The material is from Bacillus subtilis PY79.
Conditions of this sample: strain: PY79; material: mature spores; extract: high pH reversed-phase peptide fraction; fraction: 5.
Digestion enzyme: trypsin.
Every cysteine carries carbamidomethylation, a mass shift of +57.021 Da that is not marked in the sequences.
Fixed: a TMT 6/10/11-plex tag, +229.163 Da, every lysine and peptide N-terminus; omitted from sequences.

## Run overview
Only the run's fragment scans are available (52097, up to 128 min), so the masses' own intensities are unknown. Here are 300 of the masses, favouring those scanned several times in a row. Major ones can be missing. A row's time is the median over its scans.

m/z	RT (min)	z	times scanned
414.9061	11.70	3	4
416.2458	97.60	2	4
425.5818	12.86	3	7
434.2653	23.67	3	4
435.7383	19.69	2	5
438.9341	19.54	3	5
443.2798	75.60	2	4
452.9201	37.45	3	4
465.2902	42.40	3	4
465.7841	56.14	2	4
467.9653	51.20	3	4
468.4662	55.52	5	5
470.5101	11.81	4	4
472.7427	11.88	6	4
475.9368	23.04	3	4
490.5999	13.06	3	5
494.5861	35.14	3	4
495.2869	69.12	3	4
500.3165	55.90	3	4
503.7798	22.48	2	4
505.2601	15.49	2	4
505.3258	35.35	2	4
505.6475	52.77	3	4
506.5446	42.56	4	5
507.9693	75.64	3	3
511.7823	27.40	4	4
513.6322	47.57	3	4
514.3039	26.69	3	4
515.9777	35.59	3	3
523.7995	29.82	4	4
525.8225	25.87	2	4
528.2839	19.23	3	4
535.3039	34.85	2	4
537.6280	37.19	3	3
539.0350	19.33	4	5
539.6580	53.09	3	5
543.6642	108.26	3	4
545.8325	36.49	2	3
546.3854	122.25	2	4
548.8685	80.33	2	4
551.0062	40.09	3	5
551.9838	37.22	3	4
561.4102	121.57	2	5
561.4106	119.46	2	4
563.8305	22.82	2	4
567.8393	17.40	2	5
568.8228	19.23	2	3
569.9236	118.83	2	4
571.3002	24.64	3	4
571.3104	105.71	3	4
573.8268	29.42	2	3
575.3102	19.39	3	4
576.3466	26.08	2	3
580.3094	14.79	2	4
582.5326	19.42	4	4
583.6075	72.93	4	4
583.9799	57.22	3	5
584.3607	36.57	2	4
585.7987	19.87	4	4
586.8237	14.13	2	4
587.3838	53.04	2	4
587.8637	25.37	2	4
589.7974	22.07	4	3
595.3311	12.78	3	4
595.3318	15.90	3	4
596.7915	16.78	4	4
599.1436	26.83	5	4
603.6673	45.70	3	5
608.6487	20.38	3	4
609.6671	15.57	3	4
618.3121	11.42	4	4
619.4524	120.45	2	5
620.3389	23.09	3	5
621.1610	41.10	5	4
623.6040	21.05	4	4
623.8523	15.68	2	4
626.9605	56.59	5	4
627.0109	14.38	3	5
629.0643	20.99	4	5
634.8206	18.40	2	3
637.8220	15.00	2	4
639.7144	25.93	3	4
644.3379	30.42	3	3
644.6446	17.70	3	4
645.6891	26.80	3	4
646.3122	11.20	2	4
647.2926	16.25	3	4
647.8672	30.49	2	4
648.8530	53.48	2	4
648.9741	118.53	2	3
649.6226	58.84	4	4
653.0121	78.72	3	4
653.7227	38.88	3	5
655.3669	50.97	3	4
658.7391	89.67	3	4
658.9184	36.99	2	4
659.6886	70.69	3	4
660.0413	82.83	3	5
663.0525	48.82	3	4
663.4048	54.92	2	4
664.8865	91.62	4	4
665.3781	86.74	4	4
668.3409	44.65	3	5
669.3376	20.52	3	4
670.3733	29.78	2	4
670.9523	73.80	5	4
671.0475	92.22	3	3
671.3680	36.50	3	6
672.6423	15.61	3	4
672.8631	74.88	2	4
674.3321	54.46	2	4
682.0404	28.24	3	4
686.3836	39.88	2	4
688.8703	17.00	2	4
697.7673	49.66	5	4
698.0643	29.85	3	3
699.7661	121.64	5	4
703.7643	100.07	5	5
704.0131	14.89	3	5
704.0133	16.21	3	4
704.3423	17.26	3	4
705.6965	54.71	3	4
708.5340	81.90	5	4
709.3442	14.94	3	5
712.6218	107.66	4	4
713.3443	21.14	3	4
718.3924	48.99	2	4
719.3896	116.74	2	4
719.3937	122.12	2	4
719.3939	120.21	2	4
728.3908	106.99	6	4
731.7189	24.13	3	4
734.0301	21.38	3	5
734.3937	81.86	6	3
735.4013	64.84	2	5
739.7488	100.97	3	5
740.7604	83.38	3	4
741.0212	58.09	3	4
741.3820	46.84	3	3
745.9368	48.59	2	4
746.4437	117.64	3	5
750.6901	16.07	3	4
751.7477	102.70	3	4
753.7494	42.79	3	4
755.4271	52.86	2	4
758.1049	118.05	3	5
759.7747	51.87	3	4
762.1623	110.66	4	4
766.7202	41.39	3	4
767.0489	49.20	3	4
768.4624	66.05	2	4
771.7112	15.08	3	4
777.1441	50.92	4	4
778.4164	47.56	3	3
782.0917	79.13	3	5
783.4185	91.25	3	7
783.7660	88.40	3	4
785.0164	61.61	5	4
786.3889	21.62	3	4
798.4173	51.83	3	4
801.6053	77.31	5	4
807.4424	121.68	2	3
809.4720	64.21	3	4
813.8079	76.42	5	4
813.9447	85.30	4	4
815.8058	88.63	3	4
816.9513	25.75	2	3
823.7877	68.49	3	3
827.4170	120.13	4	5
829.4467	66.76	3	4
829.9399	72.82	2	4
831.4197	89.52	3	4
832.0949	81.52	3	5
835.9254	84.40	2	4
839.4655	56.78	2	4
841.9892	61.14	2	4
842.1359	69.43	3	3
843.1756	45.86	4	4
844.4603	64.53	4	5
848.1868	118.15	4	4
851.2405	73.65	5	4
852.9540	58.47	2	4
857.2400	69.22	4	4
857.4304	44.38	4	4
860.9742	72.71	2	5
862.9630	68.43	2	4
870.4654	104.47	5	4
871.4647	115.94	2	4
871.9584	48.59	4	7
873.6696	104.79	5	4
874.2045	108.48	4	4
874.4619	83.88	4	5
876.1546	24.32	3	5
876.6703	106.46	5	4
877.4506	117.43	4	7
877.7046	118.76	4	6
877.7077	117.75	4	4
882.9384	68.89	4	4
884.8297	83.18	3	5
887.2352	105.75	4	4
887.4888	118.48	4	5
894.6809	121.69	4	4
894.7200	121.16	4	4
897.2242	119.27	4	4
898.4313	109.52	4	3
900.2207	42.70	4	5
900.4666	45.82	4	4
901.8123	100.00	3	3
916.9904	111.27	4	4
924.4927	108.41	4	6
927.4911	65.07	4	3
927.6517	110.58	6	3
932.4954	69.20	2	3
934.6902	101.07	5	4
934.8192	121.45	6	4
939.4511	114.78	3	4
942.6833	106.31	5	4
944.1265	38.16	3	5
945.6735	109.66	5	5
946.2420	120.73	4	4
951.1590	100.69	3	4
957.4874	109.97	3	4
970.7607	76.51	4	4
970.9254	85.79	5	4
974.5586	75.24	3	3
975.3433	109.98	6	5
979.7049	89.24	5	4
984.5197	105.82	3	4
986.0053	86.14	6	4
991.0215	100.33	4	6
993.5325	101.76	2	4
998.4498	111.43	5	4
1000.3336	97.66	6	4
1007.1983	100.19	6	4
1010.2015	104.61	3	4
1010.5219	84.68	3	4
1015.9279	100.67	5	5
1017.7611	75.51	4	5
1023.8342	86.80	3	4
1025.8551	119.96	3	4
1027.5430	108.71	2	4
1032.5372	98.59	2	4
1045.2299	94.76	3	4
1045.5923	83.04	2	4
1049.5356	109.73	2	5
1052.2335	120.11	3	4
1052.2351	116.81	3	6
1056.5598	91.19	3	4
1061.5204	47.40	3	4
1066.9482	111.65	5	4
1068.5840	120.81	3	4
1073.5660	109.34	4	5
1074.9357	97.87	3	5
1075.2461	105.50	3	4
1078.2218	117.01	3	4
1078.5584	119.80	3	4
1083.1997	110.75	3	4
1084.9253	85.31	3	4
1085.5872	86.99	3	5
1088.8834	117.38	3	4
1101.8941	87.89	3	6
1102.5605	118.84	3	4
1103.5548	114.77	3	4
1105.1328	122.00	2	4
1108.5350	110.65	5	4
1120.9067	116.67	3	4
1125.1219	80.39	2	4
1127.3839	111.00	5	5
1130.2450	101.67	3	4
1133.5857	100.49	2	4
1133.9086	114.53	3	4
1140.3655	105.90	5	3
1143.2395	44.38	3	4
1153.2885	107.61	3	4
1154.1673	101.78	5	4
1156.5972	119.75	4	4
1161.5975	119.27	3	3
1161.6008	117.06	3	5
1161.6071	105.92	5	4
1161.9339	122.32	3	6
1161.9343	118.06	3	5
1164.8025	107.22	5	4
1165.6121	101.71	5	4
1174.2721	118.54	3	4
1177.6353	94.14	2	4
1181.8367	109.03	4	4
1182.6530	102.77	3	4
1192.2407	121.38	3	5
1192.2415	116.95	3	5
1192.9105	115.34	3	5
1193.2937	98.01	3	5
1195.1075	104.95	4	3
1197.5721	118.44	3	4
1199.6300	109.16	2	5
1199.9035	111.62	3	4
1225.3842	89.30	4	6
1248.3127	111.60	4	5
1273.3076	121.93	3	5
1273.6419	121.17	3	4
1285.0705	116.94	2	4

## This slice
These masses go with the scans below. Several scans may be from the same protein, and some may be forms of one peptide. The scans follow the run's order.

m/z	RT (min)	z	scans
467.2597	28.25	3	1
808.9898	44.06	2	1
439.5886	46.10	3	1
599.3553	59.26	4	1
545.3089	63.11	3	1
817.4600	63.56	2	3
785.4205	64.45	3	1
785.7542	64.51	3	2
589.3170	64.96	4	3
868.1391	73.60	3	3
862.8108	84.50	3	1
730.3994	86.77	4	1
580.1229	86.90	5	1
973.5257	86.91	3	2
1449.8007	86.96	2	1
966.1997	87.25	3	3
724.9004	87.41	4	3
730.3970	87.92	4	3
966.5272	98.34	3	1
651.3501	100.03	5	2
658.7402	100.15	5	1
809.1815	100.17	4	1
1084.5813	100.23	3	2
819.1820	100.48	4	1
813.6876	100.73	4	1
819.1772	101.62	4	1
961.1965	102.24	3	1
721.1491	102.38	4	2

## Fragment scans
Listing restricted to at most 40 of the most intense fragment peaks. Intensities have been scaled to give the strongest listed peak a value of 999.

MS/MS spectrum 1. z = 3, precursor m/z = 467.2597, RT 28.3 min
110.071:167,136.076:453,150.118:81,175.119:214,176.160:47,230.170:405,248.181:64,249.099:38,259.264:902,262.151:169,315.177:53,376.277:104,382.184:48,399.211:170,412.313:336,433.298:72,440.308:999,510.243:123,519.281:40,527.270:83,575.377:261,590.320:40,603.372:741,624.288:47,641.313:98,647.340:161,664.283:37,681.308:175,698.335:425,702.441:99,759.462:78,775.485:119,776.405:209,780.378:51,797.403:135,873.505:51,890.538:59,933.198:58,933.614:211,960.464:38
Candidate: PLYVGNQHSR [99%]
What each peak is:
ion	m/z
y_1	175.119
y_2	262.151
y_3	399.211
y_4	527.270
y_5	641.313
y_6	698.335
y_7	797.403
y_8	960.464
b_2	440.308
b_3	603.372
b_4	702.441
b_5	759.462
b_6	873.505
y_3-17	382.184
y_4-17	510.243
y_5-17	624.288
y_6-17	681.308
y_7-17	780.378
a_2	412.313
a_3	575.377
imm. H	110.071
imm. Y	136.076
tag ion	230.170

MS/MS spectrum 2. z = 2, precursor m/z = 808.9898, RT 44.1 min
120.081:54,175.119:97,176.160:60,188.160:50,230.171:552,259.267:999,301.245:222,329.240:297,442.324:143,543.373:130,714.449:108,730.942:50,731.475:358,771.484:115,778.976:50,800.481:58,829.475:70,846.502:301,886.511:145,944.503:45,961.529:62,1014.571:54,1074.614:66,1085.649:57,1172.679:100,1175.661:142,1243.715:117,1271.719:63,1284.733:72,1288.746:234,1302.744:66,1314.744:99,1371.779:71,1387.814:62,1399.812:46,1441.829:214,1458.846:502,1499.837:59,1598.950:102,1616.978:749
Candidate: VLTIDDQAKR [99%]
What each peak is:
ion	m/z
y_1	175.119
y_4	731.475
y_5	846.502
y_6	961.529
y_7	1074.614
y_8	1175.661
y_9	1288.746
b_1	329.240
b_2	442.324
b_3	543.373
b_5	771.484
b_6	886.511
b_7	1014.571
y_4-17	714.449
y_5-17	829.475
y_6-17	944.503
y_9-17	1271.719
a_1	301.245
parent-17^2+	800.481
parent	1616.978
tag ion	230.171

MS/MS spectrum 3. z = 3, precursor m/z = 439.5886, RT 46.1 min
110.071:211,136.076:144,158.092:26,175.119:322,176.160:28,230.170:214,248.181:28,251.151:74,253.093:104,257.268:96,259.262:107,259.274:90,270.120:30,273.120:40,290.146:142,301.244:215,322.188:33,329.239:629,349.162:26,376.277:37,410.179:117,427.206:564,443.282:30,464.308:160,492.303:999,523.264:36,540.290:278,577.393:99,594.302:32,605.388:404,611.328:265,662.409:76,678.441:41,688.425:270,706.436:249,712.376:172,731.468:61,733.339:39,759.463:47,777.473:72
Candidate: VYLTALHDR [99%]
What each peak is:
ion	m/z
y_1	175.119
y_2	290.146
y_3	427.206
y_4	540.290
y_5	611.328
y_6	712.376
b_1	329.239
b_2	492.303
b_3	605.388
b_4	706.436
b_5	777.473
y_1-17	158.092
y_2-17	273.120
y_3-17	410.179
y_4-17	523.264
y_5-17	594.302
b_4-18	688.425
b_5-18	759.463
a_1	301.244
a_2	464.308
a_3	577.393
a_4	678.441
internal LH	251.151
internal HD	253.093
internal ALH	322.188
imm. H	110.071
imm. Y	136.076
tag ion	230.170

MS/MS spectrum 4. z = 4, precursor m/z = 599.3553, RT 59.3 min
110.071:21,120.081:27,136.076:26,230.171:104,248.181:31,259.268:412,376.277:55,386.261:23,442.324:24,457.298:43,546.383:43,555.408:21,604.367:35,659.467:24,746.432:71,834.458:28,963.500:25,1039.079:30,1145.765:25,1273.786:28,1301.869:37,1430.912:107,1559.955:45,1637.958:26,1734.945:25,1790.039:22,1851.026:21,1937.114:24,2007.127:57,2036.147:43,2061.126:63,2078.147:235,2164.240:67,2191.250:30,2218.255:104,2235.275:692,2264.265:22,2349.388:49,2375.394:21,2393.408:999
Candidate: GVAFTEEERKELGLK via the M+1 peak [99%]
What each peak is:
ion	m/z
y_1	376.277
y_3	546.383
y_4	659.467
y_6	1145.765
y_7	1301.869
y_8	1430.912
y_9	1559.955
y_11	1790.039
y_12	1937.114
b_2	386.261
b_3	457.298
b_4	604.367
b_6	834.458
b_7	963.500
b_11	1734.945
parent	2393.408
imm. F	120.081
tag ion	230.171

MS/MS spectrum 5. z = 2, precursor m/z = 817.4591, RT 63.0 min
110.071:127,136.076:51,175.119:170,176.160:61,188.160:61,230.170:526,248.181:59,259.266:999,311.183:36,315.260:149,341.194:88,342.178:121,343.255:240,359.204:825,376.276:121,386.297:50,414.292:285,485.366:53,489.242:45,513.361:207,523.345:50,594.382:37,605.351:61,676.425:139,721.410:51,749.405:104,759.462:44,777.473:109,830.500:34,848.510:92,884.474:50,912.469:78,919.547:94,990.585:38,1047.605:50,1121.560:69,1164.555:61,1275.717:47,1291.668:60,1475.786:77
Candidate: LAVYTAAAGIDPSR [99%]
What each peak is:
ion	m/z
y_1	175.119
y_3	359.204
y_11	1121.560
y_13	1291.668
b_1	343.255
b_2	414.292
b_3	513.361
b_4	676.425
b_5	777.473
b_6	848.510
b_7	919.547
b_8	990.585
b_9	1047.605
b_11	1275.717
y_3-18	341.194
y_3-17	342.178
b_5-18	759.462
b_6-18	830.500
a_1	315.260
a_2	386.297
a_3	485.366
imm. Y	136.076
tag ion	230.170

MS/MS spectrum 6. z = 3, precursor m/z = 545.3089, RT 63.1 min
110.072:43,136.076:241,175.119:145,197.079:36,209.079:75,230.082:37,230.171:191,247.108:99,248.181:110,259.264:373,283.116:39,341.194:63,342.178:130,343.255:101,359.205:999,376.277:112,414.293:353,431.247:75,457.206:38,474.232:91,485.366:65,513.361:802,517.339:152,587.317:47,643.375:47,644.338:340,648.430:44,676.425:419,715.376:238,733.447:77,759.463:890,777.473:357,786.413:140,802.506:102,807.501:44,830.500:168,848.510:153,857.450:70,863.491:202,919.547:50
The same neutral mass as scan 5, in a different charge state and at about the same time. The peaks in common include that scan's b_2, b_3, b_4, b_5, b_6, b_7, y_1 and y_3.
Candidate: LAVYTAAAGIDPSR [99%]
What each peak is:
ion	m/z
y_1	175.119
y_3	359.205
y_4	474.232
y_5	587.317
y_6	644.338
y_7	715.376
y_8	786.413
y_9	857.450
b_1	343.255
b_2	414.293
b_3	513.361
b_4	676.425
b_5	777.473
b_6	848.510
b_7	919.547
y_3-18	341.194
y_3-17	342.178
y_4-17	457.206
b_5-18	759.463
b_6-18	830.500
a_3	485.366
a_4	648.430
imm. Y	136.076
tag ion	230.171

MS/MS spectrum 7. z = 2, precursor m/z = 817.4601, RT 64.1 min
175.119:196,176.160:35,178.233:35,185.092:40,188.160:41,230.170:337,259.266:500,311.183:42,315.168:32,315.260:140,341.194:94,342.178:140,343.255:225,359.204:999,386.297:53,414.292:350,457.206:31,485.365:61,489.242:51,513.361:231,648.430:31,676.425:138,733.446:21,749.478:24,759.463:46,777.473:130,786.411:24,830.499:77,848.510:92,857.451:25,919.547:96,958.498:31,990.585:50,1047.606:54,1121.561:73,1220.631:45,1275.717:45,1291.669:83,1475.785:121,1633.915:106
The same neutral mass as scan 6, at another charge. Shared peaks include that scan's b_4, b_5, b_6, b_7, y_1, y_3, y_8 and y_9.
Candidate: LAVYTAAAGIDPSR [99%]
What each peak is:
ion	m/z
y_1	175.119
y_3	359.204
y_8	786.411
y_9	857.451
y_10	958.498
y_11	1121.561
y_12	1220.631
y_13	1291.669
b_1	343.255
b_2	414.292
b_3	513.361
b_4	676.425
b_5	777.473
b_6	848.510
b_7	919.547
b_8	990.585
b_9	1047.606
b_11	1275.717
y_3-18	341.194
y_3-17	342.178
y_4-17	457.206
b_5-18	759.463
b_6-18	830.499
a_1	315.260
a_2	386.297
a_3	485.365
a_4	648.430
a_5	749.478
parent	1633.915
internal PS	185.092
internal TAAA	315.168
tag ion	230.170

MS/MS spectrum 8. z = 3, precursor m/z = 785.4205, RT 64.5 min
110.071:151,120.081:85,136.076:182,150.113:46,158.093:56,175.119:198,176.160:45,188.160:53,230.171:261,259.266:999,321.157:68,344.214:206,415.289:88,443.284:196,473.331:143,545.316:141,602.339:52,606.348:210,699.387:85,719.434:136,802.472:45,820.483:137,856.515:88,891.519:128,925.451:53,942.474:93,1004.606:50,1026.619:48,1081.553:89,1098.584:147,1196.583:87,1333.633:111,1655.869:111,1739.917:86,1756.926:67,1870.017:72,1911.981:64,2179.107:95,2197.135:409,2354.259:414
Candidate: NVYLTALHDRNETLFYR [99%]
What each peak is:
ion	m/z
y_1	175.119
y_5	699.387
y_7	942.474
y_8	1098.584
y_15	1911.981
b_1	344.214
b_2	443.284
b_3	606.348
b_4	719.434
b_5	820.483
b_6	891.519
b_7	1004.606
b_12	1655.869
b_13	1756.926
b_14	1870.017
y_1-17	158.093
y_2-17	321.157
y_7-17	925.451
y_8-17	1081.553
y_9-17	1196.583
y_10-17	1333.633
b_5-18	802.472
a_2	415.289
parent	2354.259
imm. H	110.071
imm. F	120.081
imm. Y	136.076
tag ion	230.171

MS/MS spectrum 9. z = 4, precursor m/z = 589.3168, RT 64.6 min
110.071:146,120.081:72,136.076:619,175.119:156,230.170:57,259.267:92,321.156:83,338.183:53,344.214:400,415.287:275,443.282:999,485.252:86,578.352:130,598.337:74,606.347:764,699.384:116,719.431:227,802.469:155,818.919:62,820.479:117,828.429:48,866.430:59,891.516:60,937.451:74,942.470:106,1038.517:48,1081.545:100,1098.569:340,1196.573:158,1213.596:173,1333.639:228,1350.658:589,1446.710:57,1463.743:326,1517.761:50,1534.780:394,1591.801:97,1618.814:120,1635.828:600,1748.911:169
The same neutral mass as scan 8, in a different charge state and at about the same time. Shared peaks include scan 8's b_3, b_4, b_5, b_6, y_1, y_5, y_7 and y_8.
Candidate: NVYLTALHDRNETLFYR [99%]
What each peak is:
ion	m/z
y_1	175.119
y_2	338.183
y_3	485.252
y_4	598.337
y_5	699.384
y_6	828.429
y_7	942.470
y_8	1098.569
y_9	1213.596
y_10	1350.658
y_11	1463.743
y_12	1534.780
y_13	1635.828
y_14	1748.911
b_1	344.214
b_2	443.282
b_3	606.347
b_4	719.431
b_5	820.479
b_6	891.516
y_2-17	321.156
y_8-17	1081.545
y_9-17	1196.573
y_10-17	1333.639
y_11-17	1446.710
y_12-17	1517.761
y_13-17	1618.814
b_5-18	802.469
a_2	415.287
a_3	578.352
imm. H	110.071
imm. F	120.081
imm. Y	136.076
tag ion	230.170

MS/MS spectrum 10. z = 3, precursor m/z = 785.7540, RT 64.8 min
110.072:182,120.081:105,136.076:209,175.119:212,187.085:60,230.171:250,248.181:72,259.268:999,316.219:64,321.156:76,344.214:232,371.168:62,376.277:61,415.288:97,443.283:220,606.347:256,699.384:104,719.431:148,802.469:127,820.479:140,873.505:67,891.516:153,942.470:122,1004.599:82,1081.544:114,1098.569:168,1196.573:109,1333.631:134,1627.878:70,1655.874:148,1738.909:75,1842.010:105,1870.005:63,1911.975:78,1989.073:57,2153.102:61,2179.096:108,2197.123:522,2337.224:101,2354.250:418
Candidate: NVYLTALHDRNETLFYR via the M+1 peak [99%]
What each peak is:
ion	m/z
y_1	175.119
y_5	699.384
y_7	942.470
y_8	1098.569
y_15	1911.975
b_1	344.214
b_2	443.283
b_3	606.347
b_4	719.431
b_5	820.479
b_6	891.516
b_7	1004.599
b_12	1655.874
b_14	1870.005
y_2-17	321.156
y_8-17	1081.544
y_9-17	1196.573
y_10-17	1333.631
b_5-18	802.469
b_6-18	873.505
b_13-18	1738.909
a_1	316.219
a_2	415.288
a_12	1627.878
a_14	1842.010
parent	2354.250
imm. H	110.072
imm. F	120.081
imm. Y	136.076
tag ion	230.171

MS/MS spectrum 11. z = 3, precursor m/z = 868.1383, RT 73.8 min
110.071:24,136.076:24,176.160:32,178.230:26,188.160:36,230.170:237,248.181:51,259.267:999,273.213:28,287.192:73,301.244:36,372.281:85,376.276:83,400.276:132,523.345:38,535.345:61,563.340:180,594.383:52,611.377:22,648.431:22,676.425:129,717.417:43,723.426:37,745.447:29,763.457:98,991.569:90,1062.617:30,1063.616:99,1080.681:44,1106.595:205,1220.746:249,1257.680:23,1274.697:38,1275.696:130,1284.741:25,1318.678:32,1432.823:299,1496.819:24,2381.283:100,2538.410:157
Candidate: GLYLSIDDPDGM(ox)KEAFK [99%]
What each peak is:
ion	m/z
y_1	376.276
y_2	523.345
y_3	594.383
y_4	723.426
y_5	1080.681
y_7	1284.741
y_9	1496.819
b_1	287.192
b_2	400.276
b_3	563.340
b_4	676.425
b_5	763.457
b_7	991.569
b_8	1106.595
b_10	1318.678
y_7-64	1220.746
y_9-64	1432.823
b_5-18	745.447
a_2	372.281
a_3	535.345
a_4	648.431
imm. Y	136.076
tag ion	230.170

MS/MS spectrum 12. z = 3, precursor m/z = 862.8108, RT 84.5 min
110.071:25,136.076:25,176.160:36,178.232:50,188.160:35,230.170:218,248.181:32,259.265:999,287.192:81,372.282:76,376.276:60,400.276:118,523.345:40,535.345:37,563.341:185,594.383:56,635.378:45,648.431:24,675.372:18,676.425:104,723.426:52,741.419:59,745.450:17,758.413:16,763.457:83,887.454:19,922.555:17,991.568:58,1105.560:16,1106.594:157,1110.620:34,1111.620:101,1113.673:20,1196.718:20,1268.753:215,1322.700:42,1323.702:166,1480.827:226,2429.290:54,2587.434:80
Relative to scan 11, this peptide measures about 15.98 Da lighter. Shared peaks include that scan's b_4, b_5, b_7, b_8, y_1, y_2, y_3 and y_4. Shifted by that mass: that scan's y_7 to 1268.753, y_9 to 1480.827.
Candidate: GLYLSIDDPDGMKEAFK [99%]
What each peak is:
ion	m/z
y_1	376.276
y_2	523.345
y_3	594.383
y_4	723.426
y_7	1268.753
y_9	1480.827
b_1	287.192
b_2	400.276
b_3	563.341
b_4	676.425
b_5	763.457
b_7	991.568
b_8	1106.594
b_5-18	745.450
a_2	372.282
a_3	535.345
a_4	648.431
internal GMKE	675.372
internal PDGMK	758.413
internal PDGMKE	887.454
imm. Y	136.076
tag ion	230.170

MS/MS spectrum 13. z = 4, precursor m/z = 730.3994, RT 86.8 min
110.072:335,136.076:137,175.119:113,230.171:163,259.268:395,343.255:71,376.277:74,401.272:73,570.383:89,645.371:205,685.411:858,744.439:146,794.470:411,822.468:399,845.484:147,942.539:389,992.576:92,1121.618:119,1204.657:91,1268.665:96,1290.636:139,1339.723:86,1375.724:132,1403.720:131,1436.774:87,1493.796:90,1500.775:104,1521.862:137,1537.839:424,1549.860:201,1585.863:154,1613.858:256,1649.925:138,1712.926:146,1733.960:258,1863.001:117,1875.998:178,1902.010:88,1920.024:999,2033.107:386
Candidate: LLNDHLGEM(ox)LPIVYTPTVGTAIQR with a sodium ion in place of a proton (+21.982 Da) (unlocalised) [90%]
What each peak is:
ion	m/z
y_1	175.119
y_6	645.371
y_7	744.439
y_8	845.484
y_9	942.539
b_1	343.255
b_3	570.383
b_4	685.411
b_5	822.468
b_7	992.576
b_9	1290.636
b_10	1403.720
b_11	1500.775
b_12	1613.858
b_13	1712.926
b_14	1875.998
y_17-64	1863.001
y_18-64	1920.024
y_19-64	2033.107
b_10-64	1339.723
b_11-64	1436.774
b_12-64	1549.860
a_5	794.470
a_10	1375.724
a_12	1585.863
imm. H	110.072
imm. Y	136.076
tag ion	230.171

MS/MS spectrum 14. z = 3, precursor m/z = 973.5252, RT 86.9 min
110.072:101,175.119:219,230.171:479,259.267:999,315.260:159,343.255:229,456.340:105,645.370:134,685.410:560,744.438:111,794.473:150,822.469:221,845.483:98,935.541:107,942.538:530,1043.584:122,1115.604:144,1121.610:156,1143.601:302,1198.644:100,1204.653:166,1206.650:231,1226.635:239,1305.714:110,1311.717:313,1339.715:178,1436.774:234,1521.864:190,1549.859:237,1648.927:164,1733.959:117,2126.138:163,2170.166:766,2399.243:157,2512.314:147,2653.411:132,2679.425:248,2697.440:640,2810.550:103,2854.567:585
Same neutral mass as scan 13, at another charge and at about the same time. Shared peaks include scan 13's b_1, b_4, b_5, y_1, y_6, y_7, y_8 and y_9.
Candidate: LLNDHLGEM(ox)LPIVYTPTVGTAIQR with a sodium ion in place of a proton (+21.982 Da) (unlocalised) [90%]
What each peak is:
ion	m/z
y_1	175.119
y_6	645.370
y_7	744.438
y_8	845.483
y_9	942.538
y_10	1043.584
y_11	1206.650
y_12	1305.714
b_1	343.255
b_2	456.340
b_4	685.410
b_5	822.469
b_8	1143.601
y_20-64	2170.166
y_22-64	2399.243
y_23-64	2512.314
b_9-64	1226.635
b_10-64	1339.715
b_11-64	1436.774
b_12-64	1549.859
b_13-64	1648.927
a_1	315.260
a_5	794.473
a_8	1115.604
imm. H	110.072
tag ion	230.171

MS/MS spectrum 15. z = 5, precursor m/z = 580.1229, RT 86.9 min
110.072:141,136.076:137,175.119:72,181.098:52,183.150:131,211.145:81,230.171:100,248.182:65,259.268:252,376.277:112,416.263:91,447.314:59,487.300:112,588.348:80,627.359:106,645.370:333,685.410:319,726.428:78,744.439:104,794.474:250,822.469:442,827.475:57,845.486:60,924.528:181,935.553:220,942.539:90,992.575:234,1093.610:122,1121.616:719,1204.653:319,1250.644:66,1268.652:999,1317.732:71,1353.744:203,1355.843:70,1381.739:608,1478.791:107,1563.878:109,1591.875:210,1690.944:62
Compared with scan 14, this peptide measures about 21.98 Da lighter. Shared peaks include scan 14's b_4, b_5, y_1, y_6, y_7, y_8 and y_9. Moved by the same mass: scan 14's b_8 to 1121.616.
Candidate: LLNDHLGEM(ox)LPIVYTPTVGTAIQR [99%]
What each peak is:
ion	m/z
y_1	175.119
y_3	416.263
y_4	487.300
y_5	588.348
y_6	645.370
y_7	744.439
y_8	845.486
y_9	942.539
b_4	685.410
b_5	822.469
b_6	935.553
b_7	992.575
b_8	1121.616
b_9	1268.652
b_10	1381.739
b_11	1478.791
b_12	1591.875
b_13	1690.944
y_6-18	627.359
y_7-18	726.428
y_8-18	827.475
y_9-18	924.528
b_9-64	1204.653
b_9-18	1250.644
b_10-64	1317.732
a_5	794.474
a_10	1353.744
a_12	1563.878
internal LP-28	183.150
internal LP	211.145
imm. H	110.072
imm. Y	136.076
tag ion	230.171

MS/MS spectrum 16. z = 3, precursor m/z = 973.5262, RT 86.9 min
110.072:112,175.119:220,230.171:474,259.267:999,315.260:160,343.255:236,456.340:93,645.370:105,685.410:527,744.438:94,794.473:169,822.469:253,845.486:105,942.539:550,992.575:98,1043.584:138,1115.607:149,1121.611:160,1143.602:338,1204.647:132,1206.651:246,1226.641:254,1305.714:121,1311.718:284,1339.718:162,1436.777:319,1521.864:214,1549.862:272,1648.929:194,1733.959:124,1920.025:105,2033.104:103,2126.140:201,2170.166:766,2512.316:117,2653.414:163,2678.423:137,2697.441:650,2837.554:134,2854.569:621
The same precursor as scan 14 and at about the same time. The peaks in common include that scan's y_1, y_6, y_7, y_8, y_9, y_10, y_11 and y_12.
Candidate: LLNDHLGEM(ox)LPIVYTPTVGTAIQR with a sodium ion in place of a proton (+21.982 Da); the site is not settled [90%]
What each peak is:
ion	m/z
y_1	175.119
y_6	645.370
y_7	744.438
y_8	845.486
y_9	942.539
y_10	1043.584
y_11	1206.651
y_12	1305.714
b_1	343.255
b_2	456.340
b_4	685.410
b_5	822.469
b_7	992.575
b_8	1143.602
y_18-64	1920.025
y_19-64	2033.104
y_20-64	2170.166
y_23-64	2512.316
b_9-64	1226.641
b_10-64	1339.718
b_11-64	1436.777
b_12-64	1549.862
b_13-64	1648.929
a_1	315.260
a_5	794.473
a_8	1115.607
imm. H	110.072
tag ion	230.171

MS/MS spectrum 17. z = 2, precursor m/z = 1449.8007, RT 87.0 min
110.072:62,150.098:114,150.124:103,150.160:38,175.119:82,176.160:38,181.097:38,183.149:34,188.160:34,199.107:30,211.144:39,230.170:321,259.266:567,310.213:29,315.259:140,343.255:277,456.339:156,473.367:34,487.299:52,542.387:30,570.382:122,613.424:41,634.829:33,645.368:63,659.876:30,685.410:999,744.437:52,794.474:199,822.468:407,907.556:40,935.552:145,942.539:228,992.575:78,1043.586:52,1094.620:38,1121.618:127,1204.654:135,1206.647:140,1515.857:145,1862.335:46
Candidate: LLNDHLGEM(ox)LPIVYTPTVGTAIQR via the M+2 peak [99%]
What each peak is:
ion	m/z
y_1	175.119
y_4	487.299
y_6	645.368
y_7	744.437
y_9	942.539
y_10	1043.586
y_11	1206.647
y_14	1515.857
b_1	343.255
b_2	456.339
b_3	570.382
b_4	685.410
b_5	822.468
b_6	935.552
b_7	992.575
b_8	1121.618
b_9-64	1204.654
a_1	315.259
a_3	542.387
a_5	794.474
a_6	907.556
internal TP-18	181.097
internal LP-28	183.149
internal TP	199.107
internal LP	211.144
internal PIV	310.213
imm. H	110.072
tag ion	230.170

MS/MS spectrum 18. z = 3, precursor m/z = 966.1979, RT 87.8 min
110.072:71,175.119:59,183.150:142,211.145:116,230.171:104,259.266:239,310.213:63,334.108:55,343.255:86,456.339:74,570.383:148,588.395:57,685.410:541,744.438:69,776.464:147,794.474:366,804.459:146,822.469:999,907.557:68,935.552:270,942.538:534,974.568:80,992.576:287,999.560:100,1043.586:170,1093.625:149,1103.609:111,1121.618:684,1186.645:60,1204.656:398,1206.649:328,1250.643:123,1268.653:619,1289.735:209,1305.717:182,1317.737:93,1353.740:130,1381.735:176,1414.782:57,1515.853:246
The same neutral mass as scan 15, in a different charge state. Shared peaks include scan 15's b_6, b_7, b_8, b_9, b_10, y_1, y_7 and y_9.
Candidate: LLNDHLGEM(ox)LPIVYTPTVGTAIQR [99%]
What each peak is:
ion	m/z
y_1	175.119
y_7	744.438
y_9	942.538
y_10	1043.586
y_11	1206.649
y_12	1305.717
y_14	1515.853
b_1	343.255
b_2	456.339
b_3	570.383
b_4	685.410
b_5	822.469
b_6	935.552
b_7	992.576
b_8	1121.618
b_9	1268.653
b_10	1381.735
b_5-18	804.459
b_7-18	974.568
b_8-18	1103.609
b_9-64	1204.656
b_9-18	1250.643
b_10-64	1317.737
a_5	794.474
a_6	907.557
a_8	1093.625
a_10	1353.740
internal LP-28	183.150
internal LP	211.145
internal PIV	310.213
internal GEM(ox)	334.108
imm. H	110.072
tag ion	230.171

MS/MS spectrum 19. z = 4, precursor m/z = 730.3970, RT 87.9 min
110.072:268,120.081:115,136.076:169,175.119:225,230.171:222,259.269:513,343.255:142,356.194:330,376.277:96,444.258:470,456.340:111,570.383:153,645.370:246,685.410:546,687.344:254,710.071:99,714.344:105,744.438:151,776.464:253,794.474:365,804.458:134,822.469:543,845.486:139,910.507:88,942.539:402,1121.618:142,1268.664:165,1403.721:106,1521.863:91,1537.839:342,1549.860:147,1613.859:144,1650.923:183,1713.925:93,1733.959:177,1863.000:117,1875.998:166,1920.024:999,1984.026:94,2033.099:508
Candidate: not identified

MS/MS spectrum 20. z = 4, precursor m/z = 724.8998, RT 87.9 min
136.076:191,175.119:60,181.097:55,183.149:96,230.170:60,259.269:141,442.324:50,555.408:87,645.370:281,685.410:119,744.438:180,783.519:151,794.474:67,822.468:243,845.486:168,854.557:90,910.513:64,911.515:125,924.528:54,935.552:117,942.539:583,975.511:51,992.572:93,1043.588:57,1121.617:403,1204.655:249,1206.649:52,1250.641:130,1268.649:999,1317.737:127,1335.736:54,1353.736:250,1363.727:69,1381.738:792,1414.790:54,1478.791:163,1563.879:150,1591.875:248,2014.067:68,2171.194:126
Same neutral mass as scan 18, at another charge and at about the same time. Shared peaks include scan 18's b_8, b_9, b_10, y_1, y_7, y_9, y_10 and y_11.
Candidate: LLNDHLGEM(ox)LPIVYTPTVGTAIQR [99%]
What each peak is:
ion	m/z
y_1	175.119
y_6	645.370
y_7	744.438
y_8	845.486
y_9	942.539
y_10	1043.588
y_11	1206.649
b_4	685.410
b_5	822.468
b_6	935.552
b_7	992.572
b_8	1121.617
b_9	1268.649
b_10	1381.738
b_11	1478.791
b_12	1591.875
y_9-18	924.528
b_9-64	1204.655
b_9-18	1250.641
b_10-64	1317.737
b_10-18	1363.727
b_11-64	1414.790
a_5	794.474
a_10	1353.736
a_12	1563.879
imm. Y	136.076
tag ion	230.170

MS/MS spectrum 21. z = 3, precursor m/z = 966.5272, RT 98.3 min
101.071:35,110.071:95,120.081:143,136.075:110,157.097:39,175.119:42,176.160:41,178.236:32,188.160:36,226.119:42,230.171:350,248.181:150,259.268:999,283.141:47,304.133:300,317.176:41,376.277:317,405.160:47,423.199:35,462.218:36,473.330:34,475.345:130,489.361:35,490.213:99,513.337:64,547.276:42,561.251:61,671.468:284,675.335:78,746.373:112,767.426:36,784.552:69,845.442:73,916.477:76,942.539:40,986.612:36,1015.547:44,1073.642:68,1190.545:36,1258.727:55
Candidate: LLN(deam)DHLGEM(ox)LPIVYTPTVGTAIQR [40%]; or LLNDHLGEM(ox)LPIVYTPTVGTAIQR via the M+1 peak [10%]
What each peak is, taking the likeliest candidate:
ion	m/z
y_1	175.119
y_9	942.539
imm. Q	101.071
imm. H	110.071
imm. Y	136.075
tag ion	230.171

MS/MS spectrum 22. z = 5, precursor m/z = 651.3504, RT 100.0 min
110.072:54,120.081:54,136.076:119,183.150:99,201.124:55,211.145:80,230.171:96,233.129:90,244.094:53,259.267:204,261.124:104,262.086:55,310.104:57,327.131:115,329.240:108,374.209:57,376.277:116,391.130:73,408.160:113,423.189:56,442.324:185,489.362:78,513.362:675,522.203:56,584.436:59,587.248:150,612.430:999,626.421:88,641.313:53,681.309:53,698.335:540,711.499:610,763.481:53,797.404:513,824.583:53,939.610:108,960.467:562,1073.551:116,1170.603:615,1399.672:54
Candidate: VLAVVLDAGTNQESLLNDPLYVGNQHSR via the M+1 peak [90%]; or VLAVVLDAGTN(deam)QESLLNDPLYVGNQHSR [5%]
What each peak is, taking the likeliest candidate:
ion	m/z
y_5	641.313
y_6	698.335
y_7	797.404
y_8	960.467
y_9	1073.551
y_10	1170.603
y_12	1399.672
b_1	329.240
b_2	442.324
b_3	513.362
b_4	612.430
b_5	711.499
b_6	824.583
b_7	939.610
y_6-17	681.309
a_4	584.436
internal PL-28	183.150
internal SL	201.124
internal PL	211.145
internal DAG	244.094
internal NDP	327.131
internal PLY	374.209
imm. H	110.072
imm. Y	136.076
tag ion	230.171

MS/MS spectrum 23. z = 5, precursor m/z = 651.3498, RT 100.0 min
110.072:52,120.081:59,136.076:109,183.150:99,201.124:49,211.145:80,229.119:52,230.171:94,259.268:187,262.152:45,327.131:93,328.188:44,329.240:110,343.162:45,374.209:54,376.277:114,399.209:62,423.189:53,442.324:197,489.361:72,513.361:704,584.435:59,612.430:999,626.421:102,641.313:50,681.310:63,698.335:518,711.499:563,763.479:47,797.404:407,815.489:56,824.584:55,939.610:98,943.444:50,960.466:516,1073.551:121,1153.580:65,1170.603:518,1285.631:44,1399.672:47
Candidate: VLAVVLDAGTNQESLLNDPLYVGNQHSR via the M+1 peak [85%]; or VLAVVLDAGTN(deam)QESLLNDPLYVGNQHSR [10%]
What each peak is, taking the likeliest candidate:
ion	m/z
y_2	262.152
y_3	399.209
y_5	641.313
y_6	698.335
y_7	797.404
y_8	960.466
y_9	1073.551
y_10	1170.603
y_11	1285.631
y_12	1399.672
b_1	329.240
b_2	442.324
b_3	513.361
b_4	612.430
b_5	711.499
b_6	824.584
b_7	939.610
y_6-17	681.310
y_8-17	943.444
y_10-17	1153.580
a_4	584.435
internal PL-28	183.150
internal SL	201.124
internal PL	211.145
internal LD	229.119
internal NDP	327.131
internal VLD	328.188
internal LND	343.162
internal PLY	374.209
imm. H	110.072
imm. Y	136.076
tag ion	230.171

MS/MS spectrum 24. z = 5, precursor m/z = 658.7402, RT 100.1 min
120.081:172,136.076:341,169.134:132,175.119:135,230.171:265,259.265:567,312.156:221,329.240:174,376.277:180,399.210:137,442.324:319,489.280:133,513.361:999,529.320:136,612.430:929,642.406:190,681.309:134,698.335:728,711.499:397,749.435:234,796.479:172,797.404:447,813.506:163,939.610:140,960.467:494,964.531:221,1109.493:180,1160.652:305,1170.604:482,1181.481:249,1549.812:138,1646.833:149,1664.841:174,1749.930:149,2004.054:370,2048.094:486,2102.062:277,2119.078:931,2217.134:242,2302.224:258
Relative to scan 1, this peptide measures about 1889.91 Da heavier. Recurring here: scan 1's y_1, y_3, y_6, y_7 and y_8.
Candidate: VLAVVLDAGTNQESLLNDPLYVGNQHSR with a calcium ion in place of two protons (+37.947 Da) (unlocalised) [90%]
What each peak is:
ion	m/z
y_1	175.119
y_3	399.210
y_6	698.335
y_7	797.404
y_8	960.467
y_10	1170.604
b_1	329.240
b_2	442.324
b_3	513.361
b_4	612.430
b_5	711.499
b_7	939.610
b_14	1664.841
b_19	2217.134
y_5-18^2+	312.156
y_6-17	681.309
b_14-18	1646.833
b_18-18	2102.062
imm. Y	136.076
tag ion	230.171

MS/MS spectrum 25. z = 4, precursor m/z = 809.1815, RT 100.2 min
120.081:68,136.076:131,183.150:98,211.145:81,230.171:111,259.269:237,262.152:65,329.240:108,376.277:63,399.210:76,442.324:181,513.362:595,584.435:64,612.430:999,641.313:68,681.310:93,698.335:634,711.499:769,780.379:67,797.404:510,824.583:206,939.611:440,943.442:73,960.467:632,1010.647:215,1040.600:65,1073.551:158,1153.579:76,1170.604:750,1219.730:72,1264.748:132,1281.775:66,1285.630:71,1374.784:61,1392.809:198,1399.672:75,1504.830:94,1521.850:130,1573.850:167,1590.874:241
Against scan 24, this peptide measures about 55.97 Da lighter. The peaks in common include that scan's b_4, b_5, b_7, y_3, y_6, y_7, y_8 and y_10.
Candidate: VLAVVLDAGT(-h2o)NQESLLNDPLYVGNQHSR [75%]; or VLAVVLDAGTNQE(-h2o)SLLNDPLYVGNQHSR [5%]
What each peak is, taking the likeliest candidate:
ion	m/z
y_2	262.152
y_3	399.210
y_5	641.313
y_6	698.335
y_7	797.404
y_8	960.467
y_9	1073.551
y_10	1170.604
y_11	1285.630
y_12	1399.672
b_1	329.240
b_2	442.324
b_3	513.362
b_4	612.430
b_5	711.499
b_6	824.583
b_7	939.611
b_8	1010.647
b_11	1264.748
b_12	1392.809
b_13	1521.850
y_6-17	681.310
y_7-17	780.379
y_8-17	943.442
y_10-17	1153.579
b_13-17	1504.830
b_14-18	1590.874
a_4	584.435
internal PL-28	183.150
internal PL	211.145
imm. Y	136.076
tag ion	230.171

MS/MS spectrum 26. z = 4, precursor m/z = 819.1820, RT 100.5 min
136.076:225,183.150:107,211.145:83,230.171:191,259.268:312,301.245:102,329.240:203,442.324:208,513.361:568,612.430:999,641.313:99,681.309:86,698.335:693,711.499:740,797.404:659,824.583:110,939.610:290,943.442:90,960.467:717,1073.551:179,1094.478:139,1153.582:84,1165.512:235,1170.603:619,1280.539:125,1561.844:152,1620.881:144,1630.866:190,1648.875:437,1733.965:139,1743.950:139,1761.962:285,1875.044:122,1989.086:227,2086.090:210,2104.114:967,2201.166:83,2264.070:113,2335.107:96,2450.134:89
Compared with scan 24, this peptide measures about 15.97 Da lighter. The peaks in common include that scan's b_3, b_4, b_5, b_7, y_6, y_7, y_8 and y_10. Moved by the same mass: that scan's b_14 to 1648.875, b_19 to 2201.166.
Candidate: VLAVVLDAGTNQESLLNDPLYVGNQHSR, carrying a sodium ion in place of a proton (+21.982 Da) at an undetermined site [90%]
What each peak is:
ion	m/z
y_5	641.313
y_6	698.335
y_7	797.404
y_8	960.467
y_9	1073.551
y_10	1170.603
y_20	2264.070
y_21	2335.107
y_22	2450.134
b_1	329.240
b_2	442.324
b_3	513.361
b_4	612.430
b_5	711.499
b_6	824.583
b_7	939.610
b_13	1561.844
b_14	1648.875
b_15	1761.962
b_16	1875.044
b_17	1989.086
b_18	2104.114
b_19	2201.166
y_6-17	681.309
y_8-17	943.442
y_10-17	1153.582
b_14-18	1630.866
b_15-18	1743.950
b_18-18	2086.090
a_1	301.245
a_14	1620.881
a_15	1733.965
internal PL-28	183.150
internal PL	211.145
imm. Y	136.076
tag ion	230.171

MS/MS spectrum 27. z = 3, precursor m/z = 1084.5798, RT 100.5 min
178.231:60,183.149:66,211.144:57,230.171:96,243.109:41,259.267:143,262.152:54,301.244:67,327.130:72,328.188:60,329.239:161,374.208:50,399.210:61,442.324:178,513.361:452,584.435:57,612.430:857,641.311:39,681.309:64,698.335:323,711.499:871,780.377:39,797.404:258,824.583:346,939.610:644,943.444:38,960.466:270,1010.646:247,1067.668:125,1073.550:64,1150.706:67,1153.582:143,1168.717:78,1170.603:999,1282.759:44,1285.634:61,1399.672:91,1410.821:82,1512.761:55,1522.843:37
Compared with scan 26, this peptide measures about 21.98 Da lighter. Recurring here: that scan's b_6, b_7, y_5, y_6, y_7, y_8, y_9 and y_10.
Candidate: VLAVVLDAGTNQESLLNDPLYVGNQHSR [99%]
What each peak is:
ion	m/z
y_2	262.152
y_3	399.210
y_5	641.311
y_6	698.335
y_7	797.404
y_8	960.466
y_9	1073.550
y_10	1170.603
y_11	1285.634
y_12	1399.672
y_13	1512.761
b_1	329.239
b_2	442.324
b_3	513.361
b_4	612.430
b_5	711.499
b_6	824.583
b_7	939.610
b_8	1010.646
b_9	1067.668
b_10	1168.717
b_11	1282.759
b_12	1410.821
y_6-17	681.309
y_7-17	780.377
y_8-17	943.444
y_10-17	1153.582
b_10-18	1150.706
b_13-17	1522.843
a_1	301.244
a_4	584.435
internal PL-28	183.149
internal PL	211.144
internal NQ	243.109
internal NDP	327.130
internal VLD	328.188
internal PLY	374.208
tag ion	230.171

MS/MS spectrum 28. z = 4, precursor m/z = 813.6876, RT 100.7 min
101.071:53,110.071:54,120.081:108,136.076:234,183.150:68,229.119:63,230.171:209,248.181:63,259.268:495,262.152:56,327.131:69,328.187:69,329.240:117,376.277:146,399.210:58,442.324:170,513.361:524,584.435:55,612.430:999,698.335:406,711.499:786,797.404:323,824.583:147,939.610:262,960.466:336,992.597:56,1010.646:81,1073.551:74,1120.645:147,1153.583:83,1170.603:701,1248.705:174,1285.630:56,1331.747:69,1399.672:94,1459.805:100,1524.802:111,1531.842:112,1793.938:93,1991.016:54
Same neutral mass as scan 27, at another charge and at about the same time. Shared peaks include scan 27's y_3, y_6, y_7, y_8, y_9, y_10, y_11 and y_12.
Candidate: VLAVVLDAGTNQESLLNDPLYVGNQHSR [99%]
What each peak is:
ion	m/z
y_2	262.152
y_3	399.210
y_6	698.335
y_7	797.404
y_8	960.466
y_9	1073.551
y_10	1170.603
y_11	1285.630
y_12	1399.672
b_1	329.240
b_2	442.324
b_3	513.361
b_4	612.430
b_5	711.499
b_6	824.583
b_7	939.610
b_8	1010.646
y_10-17	1153.583
a_4	584.435
internal LD	229.119
internal NDP	327.131
internal VLD	328.187
imm. Q	101.071
imm. H	110.071
imm. Y	136.076
tag ion	230.171

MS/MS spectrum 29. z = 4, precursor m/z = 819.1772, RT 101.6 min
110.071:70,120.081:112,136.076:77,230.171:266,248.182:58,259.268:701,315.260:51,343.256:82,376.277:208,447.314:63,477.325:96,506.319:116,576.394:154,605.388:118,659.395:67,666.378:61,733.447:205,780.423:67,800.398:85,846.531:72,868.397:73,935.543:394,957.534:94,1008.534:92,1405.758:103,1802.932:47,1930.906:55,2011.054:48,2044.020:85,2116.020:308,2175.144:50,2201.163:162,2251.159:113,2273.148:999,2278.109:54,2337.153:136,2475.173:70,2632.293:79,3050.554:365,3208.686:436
Candidate: GMVDSEDLSLNISREMLQHDRQLK via the M+1 peak [25%]; or VLAVVLDAGTNQESLLNDPLYVGNQHSR + a sodium ion in place of a proton (+21.982 Da) (site open) [25%]
What each peak is, taking the likeliest candidate:
ion	m/z
y_1	376.277
y_14^3+	666.378
imm. H	110.071
tag ion	230.171

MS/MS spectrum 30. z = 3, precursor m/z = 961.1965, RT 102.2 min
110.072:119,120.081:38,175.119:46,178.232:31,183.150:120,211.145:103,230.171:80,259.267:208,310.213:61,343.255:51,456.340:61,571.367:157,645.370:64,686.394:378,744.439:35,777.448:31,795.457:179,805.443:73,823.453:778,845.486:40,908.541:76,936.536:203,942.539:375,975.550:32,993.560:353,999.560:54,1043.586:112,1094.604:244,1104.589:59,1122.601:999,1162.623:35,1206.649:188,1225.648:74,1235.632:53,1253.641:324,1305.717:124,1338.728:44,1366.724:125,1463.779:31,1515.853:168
Compared with scan 20, the neutral mass is about 15.00 Da lighter. The peaks in common include that scan's y_1, y_6, y_7, y_8, y_9, y_10 and y_11. Shifted by that mass: that scan's b_9 to 1253.641, b_10 to 1366.724, b_11 to 1463.779.
Candidate: LLN(deam)DHLGEMLPIVYTPTVGTAIQR [99%]
What each peak is:
ion	m/z
y_1	175.119
y_6	645.370
y_7	744.439
y_8	845.486
y_9	942.539
y_10	1043.586
y_11	1206.649
y_12	1305.717
y_14	1515.853
b_1	343.255
b_2	456.340
b_3	571.367
b_4	686.394
b_5	823.453
b_6	936.536
b_7	993.560
b_8	1122.601
b_9	1253.641
b_10	1366.724
b_11	1463.779
b_5-18	805.443
b_7-18	975.550
b_8-18	1104.589
b_9-18	1235.632
a_5	795.457
a_6	908.541
a_8	1094.604
a_9	1225.648
a_10	1338.728
internal LP-28	183.150
internal LP	211.145
internal PIV	310.213
imm. H	110.072
tag ion	230.171

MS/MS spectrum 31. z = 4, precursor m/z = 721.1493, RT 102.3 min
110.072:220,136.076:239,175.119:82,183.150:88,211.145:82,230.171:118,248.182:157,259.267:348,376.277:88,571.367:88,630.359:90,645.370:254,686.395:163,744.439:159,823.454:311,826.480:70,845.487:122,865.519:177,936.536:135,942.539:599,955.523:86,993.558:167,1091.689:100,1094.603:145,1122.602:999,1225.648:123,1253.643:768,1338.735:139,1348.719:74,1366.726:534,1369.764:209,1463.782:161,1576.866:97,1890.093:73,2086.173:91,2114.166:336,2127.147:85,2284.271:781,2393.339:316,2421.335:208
Same neutral mass as scan 30, at another charge and at about the same time. The peaks in common include scan 30's b_9, b_10, b_11, y_1, y_6, y_7, y_8 and y_9.
Candidate: LLN(deam)DHLGEMLPIVYTPTVGTAIQR [95%]
What each peak is:
ion	m/z
y_1	175.119
y_6	645.370
y_7	744.439
y_8	845.487
y_9	942.539
b_3	571.367
b_4	686.395
b_5	823.454
b_6	936.536
b_7	993.558
b_8	1122.602
b_9	1253.643
b_10	1366.726
b_11	1463.782
b_12	1576.866
b_10-18	1348.719
a_8	1094.603
a_9	1225.648
a_10	1338.735
internal LP-28	183.150
internal LP	211.145
imm. H	110.072
imm. Y	136.076
tag ion	230.171

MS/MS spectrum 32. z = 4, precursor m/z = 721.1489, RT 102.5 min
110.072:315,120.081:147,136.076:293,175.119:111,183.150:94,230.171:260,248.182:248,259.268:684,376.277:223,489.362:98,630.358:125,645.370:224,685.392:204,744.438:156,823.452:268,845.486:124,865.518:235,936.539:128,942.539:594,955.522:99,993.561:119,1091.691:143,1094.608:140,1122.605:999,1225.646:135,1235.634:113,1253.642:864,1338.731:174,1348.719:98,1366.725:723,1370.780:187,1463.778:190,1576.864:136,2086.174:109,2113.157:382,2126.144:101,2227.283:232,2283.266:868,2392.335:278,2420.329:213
Same neutral mass as scan 30, at another charge and at about the same time. Recurring here: scan 30's b_9, b_10, b_11, y_1, y_6, y_7, y_8 and y_9.
Candidate: LLN(deam)DHLGEMLPIVYTPTVGTAIQR [95%]
What each peak is:
ion	m/z
y_1	175.119
y_6	645.370
y_7	744.438
y_8	845.486
y_9	942.539
b_5	823.452
b_6	936.539
b_7	993.561
b_8	1122.605
b_9	1253.642
b_10	1366.725
b_11	1463.778
b_12	1576.864
b_9-18	1235.634
b_10-18	1348.719
a_8	1094.608
a_9	1225.646
a_10	1338.731
imm. H	110.072
imm. Y	136.076
tag ion	230.171

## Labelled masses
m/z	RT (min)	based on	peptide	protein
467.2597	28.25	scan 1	PLYVGNQHSR	malS
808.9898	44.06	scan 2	VLTIDDQAKR	malS
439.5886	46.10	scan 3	VYLTALHDR	malS
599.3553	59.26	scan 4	GVAFTEEERKELGLK via the M+1 peak	malS
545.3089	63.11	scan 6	LAVYTAAAGIDPSR	malS (or a close relative)
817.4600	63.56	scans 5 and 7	LAVYTAAAGIDPSR	malS (or a close relative)
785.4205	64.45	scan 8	NVYLTALHDRNETLFYR	malS
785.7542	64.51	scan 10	NVYLTALHDRNETLFYR via the M+1 peak	malS
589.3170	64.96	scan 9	NVYLTALHDRNETLFYR	malS
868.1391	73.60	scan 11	GLYLSIDDPDGM(ox)KEAFK	malS
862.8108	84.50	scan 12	GLYLSIDDPDGMKEAFK	malS
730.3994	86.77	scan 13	LLNDHLGEM(ox)LPIVYTPTVGTAIQR plus a sodium ion in place of a proton (+21.982 Da), site not determined	malS
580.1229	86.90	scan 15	LLNDHLGEM(ox)LPIVYTPTVGTAIQR	malS
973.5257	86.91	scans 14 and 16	LLNDHLGEM(ox)LPIVYTPTVGTAIQR + a sodium ion in place of a proton (+21.982 Da) (site open)	malS
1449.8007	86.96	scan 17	LLNDHLGEM(ox)LPIVYTPTVGTAIQR via the M+2 peak	malS
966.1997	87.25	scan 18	LLNDHLGEM(ox)LPIVYTPTVGTAIQR	malS
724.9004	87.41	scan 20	LLNDHLGEM(ox)LPIVYTPTVGTAIQR	malS
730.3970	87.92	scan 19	unknown	-
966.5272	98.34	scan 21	LLN(deam)DHLGEM(ox)LPIVYTPTVGTAIQR (only a guess)	malS, if the peptide is right
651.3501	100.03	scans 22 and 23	VLAVVLDAGTNQESLLNDPLYVGNQHSR via the M+1 peak	malS
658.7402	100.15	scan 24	VLAVVLDAGTNQESLLNDPLYVGNQHSR and a calcium ion in place of two protons (+37.947 Da), position not fixed by the fragments	malS
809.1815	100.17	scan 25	VLAVVLDAGT(-h2o)NQESLLNDPLYVGNQHSR (uncertain)	malS, if the peptide is right
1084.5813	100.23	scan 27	VLAVVLDAGTNQESLLNDPLYVGNQHSR	malS
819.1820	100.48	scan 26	VLAVVLDAGTNQESLLNDPLYVGNQHSR, carrying a sodium ion in place of a proton (+21.982 Da) at an undetermined site	malS
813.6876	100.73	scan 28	VLAVVLDAGTNQESLLNDPLYVGNQHSR	malS
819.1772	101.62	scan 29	GMVDSEDLSLNISREMLQHDRQLK via the M+1 peak (only a guess)	-
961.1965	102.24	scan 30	LLN(deam)DHLGEMLPIVYTPTVGTAIQR	malS
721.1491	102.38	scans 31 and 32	LLN(deam)DHLGEMLPIVYTPTVGTAIQR	malS

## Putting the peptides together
- Scans 1, 2, 3, 4, 5, 6, 7, 8, 9, 10, 11, 12, 13, 14, 15, 16, 17, 18, 20, 22, 23, 24, 26, 27, 28, 30, 31 and 32: 9 peptides of NAD-dependent malic enzyme 3 (malS, O34389). These scans cover residues 30-44, 51-60, 75-115, 125-141 and 179-220 of its 566 residues. 1 of the peptides could also come from a close relative. Scans 21 and 25 may belong here too.